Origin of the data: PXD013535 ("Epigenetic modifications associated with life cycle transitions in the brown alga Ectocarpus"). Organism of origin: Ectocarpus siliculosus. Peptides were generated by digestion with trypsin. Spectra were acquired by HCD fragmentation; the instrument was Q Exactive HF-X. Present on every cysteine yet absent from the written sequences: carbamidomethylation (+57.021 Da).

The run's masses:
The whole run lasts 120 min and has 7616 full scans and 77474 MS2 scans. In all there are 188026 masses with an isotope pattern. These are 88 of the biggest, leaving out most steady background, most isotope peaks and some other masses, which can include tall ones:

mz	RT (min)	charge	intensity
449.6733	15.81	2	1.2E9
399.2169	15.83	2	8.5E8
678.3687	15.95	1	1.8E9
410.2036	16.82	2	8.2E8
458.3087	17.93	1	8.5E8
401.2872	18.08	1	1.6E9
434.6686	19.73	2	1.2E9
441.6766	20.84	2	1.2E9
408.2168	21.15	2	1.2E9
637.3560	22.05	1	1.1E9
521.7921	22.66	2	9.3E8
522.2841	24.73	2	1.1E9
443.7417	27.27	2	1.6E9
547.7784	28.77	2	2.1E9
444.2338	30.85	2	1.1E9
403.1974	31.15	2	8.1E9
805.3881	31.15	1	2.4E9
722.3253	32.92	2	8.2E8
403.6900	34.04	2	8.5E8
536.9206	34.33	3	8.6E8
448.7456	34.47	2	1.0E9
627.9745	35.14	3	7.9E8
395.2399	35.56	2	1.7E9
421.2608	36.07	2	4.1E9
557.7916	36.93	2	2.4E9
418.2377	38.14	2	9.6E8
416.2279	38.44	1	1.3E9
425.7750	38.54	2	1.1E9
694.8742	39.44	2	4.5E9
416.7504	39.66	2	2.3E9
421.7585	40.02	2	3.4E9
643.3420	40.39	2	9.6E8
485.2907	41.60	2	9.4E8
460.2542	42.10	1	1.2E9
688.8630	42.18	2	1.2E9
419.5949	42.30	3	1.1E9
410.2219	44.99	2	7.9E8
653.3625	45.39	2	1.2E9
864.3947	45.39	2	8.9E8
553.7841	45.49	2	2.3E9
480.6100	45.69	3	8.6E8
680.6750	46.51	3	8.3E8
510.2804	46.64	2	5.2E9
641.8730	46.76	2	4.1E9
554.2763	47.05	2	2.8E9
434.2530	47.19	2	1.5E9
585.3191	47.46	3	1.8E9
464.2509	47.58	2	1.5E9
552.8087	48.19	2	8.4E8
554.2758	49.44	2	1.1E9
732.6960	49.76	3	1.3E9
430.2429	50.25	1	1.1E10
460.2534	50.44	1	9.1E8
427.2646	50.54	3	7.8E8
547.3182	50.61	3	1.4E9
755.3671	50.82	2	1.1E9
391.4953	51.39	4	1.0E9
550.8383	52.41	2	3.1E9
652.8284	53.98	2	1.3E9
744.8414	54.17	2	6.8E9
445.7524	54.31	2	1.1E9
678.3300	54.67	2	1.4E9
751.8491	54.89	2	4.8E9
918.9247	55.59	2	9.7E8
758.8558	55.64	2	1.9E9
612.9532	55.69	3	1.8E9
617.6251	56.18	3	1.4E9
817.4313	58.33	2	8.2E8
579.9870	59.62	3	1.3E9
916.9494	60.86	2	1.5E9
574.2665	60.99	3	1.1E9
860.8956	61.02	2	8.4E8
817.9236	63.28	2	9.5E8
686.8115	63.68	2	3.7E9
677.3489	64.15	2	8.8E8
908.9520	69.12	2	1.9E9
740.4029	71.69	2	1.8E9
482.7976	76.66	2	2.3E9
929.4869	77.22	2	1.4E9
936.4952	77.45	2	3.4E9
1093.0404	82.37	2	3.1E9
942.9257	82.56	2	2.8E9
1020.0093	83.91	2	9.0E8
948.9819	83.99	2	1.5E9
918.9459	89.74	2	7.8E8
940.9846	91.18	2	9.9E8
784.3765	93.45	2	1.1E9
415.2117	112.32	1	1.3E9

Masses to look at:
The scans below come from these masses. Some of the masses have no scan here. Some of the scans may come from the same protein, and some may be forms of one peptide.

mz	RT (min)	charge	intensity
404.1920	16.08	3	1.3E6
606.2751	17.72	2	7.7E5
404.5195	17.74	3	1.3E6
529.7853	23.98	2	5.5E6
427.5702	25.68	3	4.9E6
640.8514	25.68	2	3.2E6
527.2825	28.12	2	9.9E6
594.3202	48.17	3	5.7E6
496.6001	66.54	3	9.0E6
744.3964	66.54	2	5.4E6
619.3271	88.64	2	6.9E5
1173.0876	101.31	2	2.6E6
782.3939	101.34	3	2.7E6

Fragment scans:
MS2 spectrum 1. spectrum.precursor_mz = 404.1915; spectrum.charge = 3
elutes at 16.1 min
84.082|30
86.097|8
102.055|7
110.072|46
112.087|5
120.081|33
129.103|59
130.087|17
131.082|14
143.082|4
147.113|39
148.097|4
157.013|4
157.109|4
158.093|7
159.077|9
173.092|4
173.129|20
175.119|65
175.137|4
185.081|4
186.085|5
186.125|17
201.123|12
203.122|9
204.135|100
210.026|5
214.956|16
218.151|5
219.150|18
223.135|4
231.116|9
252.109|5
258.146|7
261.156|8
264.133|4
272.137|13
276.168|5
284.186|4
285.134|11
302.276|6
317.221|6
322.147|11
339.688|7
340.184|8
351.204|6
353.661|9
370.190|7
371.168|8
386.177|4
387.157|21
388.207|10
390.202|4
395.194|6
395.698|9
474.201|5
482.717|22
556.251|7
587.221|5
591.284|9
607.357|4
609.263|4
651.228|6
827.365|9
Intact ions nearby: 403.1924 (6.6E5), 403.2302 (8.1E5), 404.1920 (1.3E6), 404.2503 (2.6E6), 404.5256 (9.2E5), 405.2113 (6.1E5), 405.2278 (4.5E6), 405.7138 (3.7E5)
Leading candidate: VFHNGEHEGGK
Conf.: 99%
Runners-up: none
Source protein: Fe2OG dioxygenase domain-containing protein (Esi_0148_0058, D8LFE8)
What each peak is: 204.135 -> y_2, 129.103 -> y_1-H2O, 110.072 -> imm. H, 147.113 -> y_1, 120.081 -> imm. F, 84.082 -> imm. K-NH3, 482.717 -> y_9^2+, 219.150 -> a_2, 186.125 -> y_2-H2O, 130.087 -> y_1-NH3, 131.082 -> y_3^2+, 322.147 -> y_9^3+, 827.365 -> y_8, 371.168 -> y_10^3+, 261.156 -> y_3, 102.055 -> imm. E, 556.251 -> y_10^2+, 474.201 -> y_9-NH3^2+, 264.133 -> y_5^2+, 390.202 -> y_4

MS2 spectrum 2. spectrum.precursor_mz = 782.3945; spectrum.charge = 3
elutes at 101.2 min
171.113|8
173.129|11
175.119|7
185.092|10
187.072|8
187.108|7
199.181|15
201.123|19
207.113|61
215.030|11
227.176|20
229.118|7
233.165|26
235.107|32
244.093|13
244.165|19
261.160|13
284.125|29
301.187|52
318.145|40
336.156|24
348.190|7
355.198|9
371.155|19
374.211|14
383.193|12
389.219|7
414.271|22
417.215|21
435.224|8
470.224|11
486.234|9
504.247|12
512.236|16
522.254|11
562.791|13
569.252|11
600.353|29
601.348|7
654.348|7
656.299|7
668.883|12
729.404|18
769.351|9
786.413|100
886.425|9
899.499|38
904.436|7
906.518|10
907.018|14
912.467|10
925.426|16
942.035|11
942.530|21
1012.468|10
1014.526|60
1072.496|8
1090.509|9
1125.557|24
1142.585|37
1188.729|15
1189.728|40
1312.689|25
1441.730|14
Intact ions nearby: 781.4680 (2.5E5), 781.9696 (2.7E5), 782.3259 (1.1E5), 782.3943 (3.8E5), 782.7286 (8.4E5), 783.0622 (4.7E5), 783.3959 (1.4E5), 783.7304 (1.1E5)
Leading candidate: SFTVSPADVEGLQDLGEWLGPK
Conf.: 99%
Runners-up: none
Source protein: Fe2OG dioxygenase domain-containing protein (Esi_0148_0058, D8LFE8)
What each peak is: 786.413 -> y_7, 207.113 -> a_2, 1014.526 -> y_9, 301.187 -> y_3, 318.145 -> b_3-H2O, 899.499 -> y_8, 1142.585 -> y_10, 235.107 -> b_2, 284.125 -> int. PAD, 600.353 -> y_5, 1312.689 -> y_12, 1125.557 -> y_10-NH3, 336.156 -> b_3, 414.271 -> y_4, 417.215 -> b_4-H2O, 244.165 -> y_2, 201.123 -> int. TV, 371.155 -> int. SPAD, 512.236 -> int. PADVE, 1441.730 -> y_13, 244.093 -> int. QD, 562.791 -> y_10-H2O^2+, 383.193 -> int. PADV, 504.247 -> b_5-H2O, 522.254 -> b_5, 173.129 -> int. TV-CO, 185.092 -> int. SP, 912.467 -> y_17^2+, 1090.509 -> b_11, 355.198 -> int. VSPA, 486.234 -> int. LGEW, 886.425 -> b_9-H2O, 1072.496 -> b_11-H2O, 171.113 -> int. GL, 187.072 -> int. AD, 435.224 -> b_4, 348.190 -> int. FTV, 904.436 -> b_9, 229.118 -> int. VE, 187.108 -> int. VS

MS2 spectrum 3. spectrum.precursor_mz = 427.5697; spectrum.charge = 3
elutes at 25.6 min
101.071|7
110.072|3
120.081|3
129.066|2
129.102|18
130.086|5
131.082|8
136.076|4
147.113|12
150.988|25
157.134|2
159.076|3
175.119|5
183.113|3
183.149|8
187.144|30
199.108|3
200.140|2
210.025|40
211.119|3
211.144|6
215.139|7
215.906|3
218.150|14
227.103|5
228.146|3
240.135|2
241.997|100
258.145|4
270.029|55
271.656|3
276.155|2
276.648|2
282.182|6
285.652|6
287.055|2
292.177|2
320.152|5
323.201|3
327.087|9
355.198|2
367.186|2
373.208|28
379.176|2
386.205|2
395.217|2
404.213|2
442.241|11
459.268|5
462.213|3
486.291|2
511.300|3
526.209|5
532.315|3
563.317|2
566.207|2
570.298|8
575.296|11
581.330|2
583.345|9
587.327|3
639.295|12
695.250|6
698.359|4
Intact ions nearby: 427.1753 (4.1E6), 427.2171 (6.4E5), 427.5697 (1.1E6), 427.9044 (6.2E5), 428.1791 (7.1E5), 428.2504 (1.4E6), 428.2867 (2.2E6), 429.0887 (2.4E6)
Leading candidate: ARVDQQPLPEK
Conf.: 99%
Runners-up: none
Source protein: Fe2OG dioxygenase domain-containing protein (Esi_0148_0058, D8LFE8)
What each peak is: 373.208 -> y_3, 129.102 -> y_1-H2O, 147.113 -> y_1, 442.241 -> b_4, 583.345 -> y_5, 570.298 -> b_5, 101.071 -> imm. Q, 285.652 -> b_5^2+, 130.086 -> y_1-NH3, 258.145 -> y_2-H2O, 698.359 -> b_6, 228.146 -> b_2, 211.119 -> b_2-NH3, 292.177 -> y_5^2+, 276.155 -> y_2, 276.648 -> b_5-H2O^2+, 486.291 -> y_4, 355.198 -> y_3-H2O

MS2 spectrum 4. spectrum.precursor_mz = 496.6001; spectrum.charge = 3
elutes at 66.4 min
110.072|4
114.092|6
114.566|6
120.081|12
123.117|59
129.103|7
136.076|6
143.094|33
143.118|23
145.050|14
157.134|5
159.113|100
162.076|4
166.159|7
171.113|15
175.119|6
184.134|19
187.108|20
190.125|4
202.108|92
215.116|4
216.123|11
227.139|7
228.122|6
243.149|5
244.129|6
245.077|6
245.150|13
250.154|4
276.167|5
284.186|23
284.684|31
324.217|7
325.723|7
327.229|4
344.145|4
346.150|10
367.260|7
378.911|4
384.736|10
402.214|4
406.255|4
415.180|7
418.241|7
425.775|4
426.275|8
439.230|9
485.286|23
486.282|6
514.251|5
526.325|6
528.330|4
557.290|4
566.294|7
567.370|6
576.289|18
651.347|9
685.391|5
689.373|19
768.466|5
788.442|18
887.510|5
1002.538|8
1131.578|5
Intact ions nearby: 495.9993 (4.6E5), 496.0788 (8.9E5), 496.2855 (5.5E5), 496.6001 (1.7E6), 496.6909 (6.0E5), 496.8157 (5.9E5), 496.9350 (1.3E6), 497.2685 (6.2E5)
Leading candidate: SVGLEDVVLHYTR
Conf.: 99%
Runners-up: none
Source protein: Fe2OG dioxygenase domain-containing protein (Esi_0148_0058, D8LFE8)
What each peak is: 159.113 -> a_2, 187.108 -> b_2, 689.373 -> y_5, 576.289 -> y_4, 788.442 -> y_6, 439.230 -> y_3, 651.347 -> y_11^2+, 1002.538 -> y_8, 566.294 -> y_9^2+, 415.180 -> int. GLED, 244.129 -> b_3, 136.076 -> imm. Y, 175.119 -> y_1, 1131.578 -> y_9, 887.510 -> y_7, 276.167 -> y_2, 557.290 -> y_9-H2O^2+, 344.145 -> int. EDV, 110.072 -> imm. H

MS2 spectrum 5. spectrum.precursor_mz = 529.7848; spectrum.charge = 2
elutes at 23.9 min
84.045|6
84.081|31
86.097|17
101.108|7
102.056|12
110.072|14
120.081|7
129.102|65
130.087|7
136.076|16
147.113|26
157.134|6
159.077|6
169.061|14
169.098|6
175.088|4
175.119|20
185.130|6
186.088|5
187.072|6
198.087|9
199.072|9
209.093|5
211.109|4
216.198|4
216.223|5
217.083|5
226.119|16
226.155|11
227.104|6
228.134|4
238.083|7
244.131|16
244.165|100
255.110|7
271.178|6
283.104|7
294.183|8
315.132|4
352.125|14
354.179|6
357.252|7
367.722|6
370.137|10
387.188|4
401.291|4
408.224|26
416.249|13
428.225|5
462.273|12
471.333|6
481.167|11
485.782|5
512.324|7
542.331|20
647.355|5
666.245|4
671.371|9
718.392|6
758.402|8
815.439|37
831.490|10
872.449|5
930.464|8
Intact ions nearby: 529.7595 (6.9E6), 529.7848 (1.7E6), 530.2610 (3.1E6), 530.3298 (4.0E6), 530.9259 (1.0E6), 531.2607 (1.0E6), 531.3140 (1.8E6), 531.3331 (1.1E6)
Leading candidate: KDPAANPAFK
Conf.: 99%
Runners-up: none
Source protein: Fe2OG dioxygenase domain-containing protein (Esi_0148_0058, D8LFE8)
What each peak is: 129.102 -> y_1-H2O, 815.439 -> y_8, 84.081 -> imm. K-NH3, 147.113 -> y_1, 408.224 -> y_8^2+, 226.119 -> b_2-H2O, 244.131 -> b_2, 462.273 -> y_4, 930.464 -> y_9, 294.183 -> y_2, 101.108 -> a_1, 130.087 -> y_1-NH3, 120.081 -> imm. F, 718.392 -> y_7, 354.179 -> int. PAAN, 227.104 -> b_2-NH3, 647.355 -> y_6
Likely also present: EGGGSEGQIPK/2 at m/z 529.76, with 187.072 -> b_2, 244.165 -> y_2, 357.252 -> y_3, 542.331 -> y_5, 671.371 -> y_6, 872.449 -> y_9

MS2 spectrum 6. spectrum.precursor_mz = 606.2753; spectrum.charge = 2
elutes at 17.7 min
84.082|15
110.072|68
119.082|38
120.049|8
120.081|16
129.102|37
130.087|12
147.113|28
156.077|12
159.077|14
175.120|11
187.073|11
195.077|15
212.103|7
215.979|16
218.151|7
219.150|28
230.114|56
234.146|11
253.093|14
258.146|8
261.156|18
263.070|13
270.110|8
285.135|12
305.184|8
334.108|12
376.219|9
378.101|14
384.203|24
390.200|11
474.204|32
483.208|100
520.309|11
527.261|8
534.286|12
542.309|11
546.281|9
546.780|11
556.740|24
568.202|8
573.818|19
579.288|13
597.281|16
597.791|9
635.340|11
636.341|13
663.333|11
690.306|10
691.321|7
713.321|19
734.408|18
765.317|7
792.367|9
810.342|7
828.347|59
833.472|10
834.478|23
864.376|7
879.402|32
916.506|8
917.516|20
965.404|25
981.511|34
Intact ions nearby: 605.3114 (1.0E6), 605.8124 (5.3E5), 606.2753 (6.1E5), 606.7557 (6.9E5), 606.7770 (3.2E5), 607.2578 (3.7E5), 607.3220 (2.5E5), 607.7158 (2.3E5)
Relative to scan 1, this peptide measures about 0.98 Da heavier. Shared peaks include scan 1's y_1, y_3 and y_4. Moved by the same mass, divided by the ion's charge: that scan's y_8 to 828.347, y_9^2+ to 483.208, y_10^2+ to 556.740.
Leading candidate: VFHN[Deamidated]GEHEGGK
Conf.: 99%
Runners-up: none
Source protein: Fe2OG dioxygenase domain-containing protein (Esi_0148_0058, D8LFE8)
What each peak is: 483.208 -> y_9^2+, 110.072 -> imm. H, 828.347 -> y_8, 129.102 -> y_1-H2O, 474.204 -> y_9-H2O^2+, 147.113 -> y_1, 219.150 -> a_2, 965.404 -> y_9, 384.203 -> b_3, 556.740 -> y_10^2+, 713.321 -> y_7, 261.156 -> y_3, 120.081 -> imm. F, 84.082 -> imm. K-NH3, 159.077 -> int. GE-CO, 253.093 -> int. HN[Deamidated], 285.135 -> int. FH, 130.087 -> y_1-NH3, 390.200 -> y_4, 187.073 -> int. GE, 527.261 -> y_5, 810.342 -> y_8-H2O

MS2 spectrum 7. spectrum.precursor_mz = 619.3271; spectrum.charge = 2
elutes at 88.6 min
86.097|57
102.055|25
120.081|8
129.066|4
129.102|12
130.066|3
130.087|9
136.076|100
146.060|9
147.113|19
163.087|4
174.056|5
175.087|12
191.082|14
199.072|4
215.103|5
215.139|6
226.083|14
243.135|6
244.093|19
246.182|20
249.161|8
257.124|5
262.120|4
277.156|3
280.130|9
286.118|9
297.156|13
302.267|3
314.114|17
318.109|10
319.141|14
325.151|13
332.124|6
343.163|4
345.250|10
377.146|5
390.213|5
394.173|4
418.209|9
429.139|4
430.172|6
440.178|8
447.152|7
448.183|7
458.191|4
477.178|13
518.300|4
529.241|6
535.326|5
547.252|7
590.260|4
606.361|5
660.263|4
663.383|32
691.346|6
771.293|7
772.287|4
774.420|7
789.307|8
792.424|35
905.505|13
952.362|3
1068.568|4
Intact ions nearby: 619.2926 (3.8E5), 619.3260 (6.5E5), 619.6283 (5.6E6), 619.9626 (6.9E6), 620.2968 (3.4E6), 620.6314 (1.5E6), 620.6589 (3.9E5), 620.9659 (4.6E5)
Leading candidate: not identified

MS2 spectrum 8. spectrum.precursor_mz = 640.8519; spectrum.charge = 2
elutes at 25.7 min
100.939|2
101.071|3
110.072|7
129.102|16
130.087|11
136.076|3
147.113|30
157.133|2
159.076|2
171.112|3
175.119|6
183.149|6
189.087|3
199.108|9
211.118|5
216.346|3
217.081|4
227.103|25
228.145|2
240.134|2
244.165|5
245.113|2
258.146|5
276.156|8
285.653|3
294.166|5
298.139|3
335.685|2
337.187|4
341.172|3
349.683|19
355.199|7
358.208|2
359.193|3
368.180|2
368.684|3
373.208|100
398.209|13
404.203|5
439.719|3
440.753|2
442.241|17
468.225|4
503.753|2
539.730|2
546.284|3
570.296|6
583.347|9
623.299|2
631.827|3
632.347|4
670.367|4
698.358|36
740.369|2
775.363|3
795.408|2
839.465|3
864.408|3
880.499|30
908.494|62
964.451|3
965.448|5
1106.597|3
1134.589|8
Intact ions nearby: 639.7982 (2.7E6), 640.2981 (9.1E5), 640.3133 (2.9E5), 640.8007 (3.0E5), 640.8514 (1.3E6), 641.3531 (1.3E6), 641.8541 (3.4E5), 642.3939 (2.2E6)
Same neutral mass as scan 3, in a different charge state and at about the same time. Recurring here: that scan's b_4, b_5, b_5^2+, b_6, y_1, y_2, y_3 and y_5.
Leading candidate: ARVDQQPLPEK
Conf.: 99%
Runners-up: none
Source protein: Fe2OG dioxygenase domain-containing protein (Esi_0148_0058, D8LFE8)
What each peak is: 373.208 -> y_3, 908.494 -> b_8, 698.358 -> b_6, 880.499 -> a_8, 147.113 -> y_1, 227.103 -> int. PE, 349.683 -> b_6^2+, 442.241 -> b_4, 129.102 -> y_1-H2O, 398.209 -> b_7^2+, 130.087 -> y_1-NH3, 583.347 -> y_5, 199.108 -> int. PE-CO, 276.156 -> y_2, 1134.589 -> b_10, 355.199 -> y_3-H2O, 570.296 -> b_5, 258.146 -> y_2-H2O, 211.118 -> b_2-NH3, 670.367 -> a_6, 101.071 -> imm. Q, 839.465 -> y_7, 341.172 -> b_6-NH3^2+, 1106.597 -> a_10, 285.653 -> b_5^2+, 795.408 -> b_7, 228.145 -> b_2

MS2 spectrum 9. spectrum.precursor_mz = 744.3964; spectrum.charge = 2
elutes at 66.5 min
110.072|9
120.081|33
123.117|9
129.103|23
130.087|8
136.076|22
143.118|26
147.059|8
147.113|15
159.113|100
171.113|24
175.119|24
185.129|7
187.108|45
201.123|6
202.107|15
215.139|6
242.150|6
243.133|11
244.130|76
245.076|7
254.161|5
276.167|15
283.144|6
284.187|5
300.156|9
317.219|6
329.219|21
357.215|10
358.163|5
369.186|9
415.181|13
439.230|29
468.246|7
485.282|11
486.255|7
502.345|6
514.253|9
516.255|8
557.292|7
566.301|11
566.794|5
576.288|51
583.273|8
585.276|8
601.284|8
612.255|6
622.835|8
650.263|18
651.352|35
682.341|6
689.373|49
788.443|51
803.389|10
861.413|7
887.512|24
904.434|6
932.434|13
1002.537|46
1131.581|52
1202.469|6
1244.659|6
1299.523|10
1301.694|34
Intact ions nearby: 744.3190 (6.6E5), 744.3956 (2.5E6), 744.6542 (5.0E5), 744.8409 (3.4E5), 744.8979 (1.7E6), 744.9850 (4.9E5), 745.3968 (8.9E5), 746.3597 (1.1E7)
The same neutral mass as scan 4, in a different charge state and at about the same time. Recurring here: that scan's y_3, y_4, y_5, y_6, y_7, y_8, y_9 and y_11^2+.
Leading candidate: SVGLEDVVLHYTR
Conf.: 99%
Runners-up: none
Source protein: Fe2OG dioxygenase domain-containing protein (Esi_0148_0058, D8LFE8)
What each peak is: 159.113 -> a_2, 244.130 -> b_3, 1131.581 -> y_9, 576.288 -> y_4, 788.443 -> y_6, 689.373 -> y_5, 1002.537 -> y_8, 187.108 -> b_2, 651.352 -> y_11^2+, 1301.694 -> y_11, 439.230 -> y_3, 143.118 -> int. GL-CO, 175.119 -> y_1, 171.113 -> int. GL, 887.512 -> y_7, 136.076 -> imm. Y, 329.219 -> a_4, 276.167 -> y_2, 415.181 -> int. GLED, 243.133 -> int. LE, 357.215 -> b_4, 110.072 -> imm. H, 300.156 -> int. GLE, 622.835 -> y_10^2+, 601.284 -> b_6, 583.273 -> b_6-H2O, 468.246 -> b_5-H2O, 486.255 -> b_5, 245.076 -> int. ED, 557.292 -> y_9-H2O^2+, 215.139 -> int. LE-CO, 682.341 -> b_7-H2O, 1244.659 -> y_10, 358.163 -> int. LED

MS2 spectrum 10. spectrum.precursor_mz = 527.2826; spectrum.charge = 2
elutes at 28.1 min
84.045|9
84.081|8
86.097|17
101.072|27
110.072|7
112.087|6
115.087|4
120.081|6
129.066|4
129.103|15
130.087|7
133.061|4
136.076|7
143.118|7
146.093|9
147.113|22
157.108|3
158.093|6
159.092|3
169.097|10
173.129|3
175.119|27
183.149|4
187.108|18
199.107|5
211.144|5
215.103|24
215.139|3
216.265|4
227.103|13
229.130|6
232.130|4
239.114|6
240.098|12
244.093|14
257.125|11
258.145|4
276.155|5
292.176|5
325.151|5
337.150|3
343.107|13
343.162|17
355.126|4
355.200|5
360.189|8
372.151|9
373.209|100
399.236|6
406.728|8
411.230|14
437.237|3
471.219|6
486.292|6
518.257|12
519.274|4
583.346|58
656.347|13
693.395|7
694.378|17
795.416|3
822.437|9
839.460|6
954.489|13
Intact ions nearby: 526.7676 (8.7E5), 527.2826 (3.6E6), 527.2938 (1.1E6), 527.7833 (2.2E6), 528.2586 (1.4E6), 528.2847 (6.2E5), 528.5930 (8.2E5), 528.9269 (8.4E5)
Compared with scan 3, the neutral mass is about 227.14 Da lighter. The peaks in common include scan 3's y_1, y_2, y_3, y_4, y_5 and y_5^2+. Shifted by that mass: scan 3's b_4 to 215.103 (b_2 here), b_5 to 343.162 (b_3 here), b_6 to 471.219 (b_4 here).
Leading candidate: VDQQPLPEK
Conf.: 99%
Runners-up: none
Source protein: Fe2OG dioxygenase domain-containing protein (Esi_0148_0058, D8LFE8)
What each peak is: 373.209 -> y_3, 583.346 -> y_5, 101.072 -> imm. Q, 215.103 -> b_2, 147.113 -> y_1, 187.108 -> a_2, 86.097 -> imm. L/I, 343.162 -> b_3, 694.378 -> y_6-NH3, 129.103 -> y_1-H2O, 244.093 -> int. DQ, 411.230 -> y_7-H2O^2+, 227.103 -> int. PE, 954.489 -> y_8, 257.125 -> int. QQ, 84.045 -> imm. E-H2O, 822.437 -> y_7-NH3, 372.151 -> int. DQQ, 84.081 -> imm. K-NH3, 130.087 -> y_1-NH3, 693.395 -> y_6-H2O, 839.460 -> y_7, 471.219 -> b_4, 486.292 -> y_4, 229.130 -> int. QQ-CO, 355.200 -> y_3-H2O, 276.155 -> y_2, 199.107 -> int. PE-CO, 211.144 -> int. PL, 325.151 -> b_3-H2O, 292.176 -> y_5^2+, 183.149 -> int. PL-CO, 258.145 -> y_2-H2O, 437.237 -> int. PLPE

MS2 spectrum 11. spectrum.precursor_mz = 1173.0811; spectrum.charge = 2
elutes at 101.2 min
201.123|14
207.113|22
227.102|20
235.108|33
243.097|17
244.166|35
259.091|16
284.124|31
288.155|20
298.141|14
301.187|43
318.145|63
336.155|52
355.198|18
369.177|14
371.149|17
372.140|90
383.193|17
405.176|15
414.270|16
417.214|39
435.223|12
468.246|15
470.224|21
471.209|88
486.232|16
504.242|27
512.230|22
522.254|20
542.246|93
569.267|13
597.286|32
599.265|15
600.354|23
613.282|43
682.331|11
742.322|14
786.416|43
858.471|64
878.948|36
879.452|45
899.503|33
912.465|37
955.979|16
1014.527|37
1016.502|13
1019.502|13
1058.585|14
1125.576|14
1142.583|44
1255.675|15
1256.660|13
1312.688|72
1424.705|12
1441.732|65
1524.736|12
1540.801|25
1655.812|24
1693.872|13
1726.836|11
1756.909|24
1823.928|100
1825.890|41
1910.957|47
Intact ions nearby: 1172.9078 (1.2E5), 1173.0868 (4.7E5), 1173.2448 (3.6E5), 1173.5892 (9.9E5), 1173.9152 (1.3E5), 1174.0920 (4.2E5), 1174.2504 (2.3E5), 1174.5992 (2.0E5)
Same neutral mass as scan 2, at another charge and at about the same time. The peaks in common include scan 2's y_5, y_7, y_8, y_9, y_10, y_12, y_13 and y_17^2+.
Leading candidate: SFTVSPADVEGLQDLGEWLGPK
Conf.: 90%
Runners-up: none
Source protein: Fe2OG dioxygenase domain-containing protein (Esi_0148_0058, D8LFE8)
What each peak is: 1823.928 -> y_17, 1312.688 -> y_12, 1441.732 -> y_13, 318.145 -> b_3-H2O, 336.155 -> b_3, 1910.957 -> y_18, 1142.583 -> y_10, 786.416 -> y_7, 301.187 -> y_3, 417.214 -> b_4-H2O, 912.465 -> y_17^2+, 1014.527 -> y_9, 244.166 -> y_2, 235.108 -> b_2, 899.503 -> y_8, 284.124 -> int. PAD, 504.242 -> b_5-H2O, 1540.801 -> y_14, 1655.812 -> y_15, 600.354 -> y_5, 207.113 -> a_2, 522.254 -> b_5, 288.155 -> int. TVS, 355.198 -> int. VSPA, 383.193 -> int. PADV, 486.232 -> int. LGEW, 414.270 -> y_4, 955.979 -> y_18^2+, 1255.675 -> y_11, 201.123 -> int. TV, 1424.705 -> y_13-NH3, 435.223 -> b_4

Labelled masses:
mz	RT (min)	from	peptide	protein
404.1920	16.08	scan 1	VFHNGEHEGGK	Fe2OG dioxygenase domain-containing protein (D8LFE8)
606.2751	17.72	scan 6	VFHN[Deamidated]GEHEGGK	Fe2OG dioxygenase domain-containing protein (D8LFE8)
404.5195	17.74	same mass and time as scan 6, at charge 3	VFHN[Deamidated]GEHEGGK	Fe2OG dioxygenase domain-containing protein (D8LFE8)
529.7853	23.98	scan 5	KDPAANPAFK	Fe2OG dioxygenase domain-containing protein (D8LFE8)
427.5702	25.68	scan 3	ARVDQQPLPEK	Fe2OG dioxygenase domain-containing protein (D8LFE8)
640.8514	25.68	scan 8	ARVDQQPLPEK	Fe2OG dioxygenase domain-containing protein (D8LFE8)
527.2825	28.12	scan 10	VDQQPLPEK	Fe2OG dioxygenase domain-containing protein (D8LFE8)
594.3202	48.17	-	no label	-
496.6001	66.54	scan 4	SVGLEDVVLHYTR	Fe2OG dioxygenase domain-containing protein (D8LFE8)
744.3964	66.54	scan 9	SVGLEDVVLHYTR	Fe2OG dioxygenase domain-containing protein (D8LFE8)
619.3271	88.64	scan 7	no label	-
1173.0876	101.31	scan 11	SFTVSPADVEGLQDLGEWLGPK	Fe2OG dioxygenase domain-containing protein (D8LFE8)
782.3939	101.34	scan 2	SFTVSPADVEGLQDLGEWLGPK	Fe2OG dioxygenase domain-containing protein (D8LFE8)

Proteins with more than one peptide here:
- Scans 1, 2, 3, 4, 5, 6, 8, 9, 10 and 11: 6 peptides of Fe2OG dioxygenase domain-containing protein (Esi_0148_0058, D8LFE8). These scans cover residues 18-27, 54-66, 74-84 and 102-134 of its 548 residues.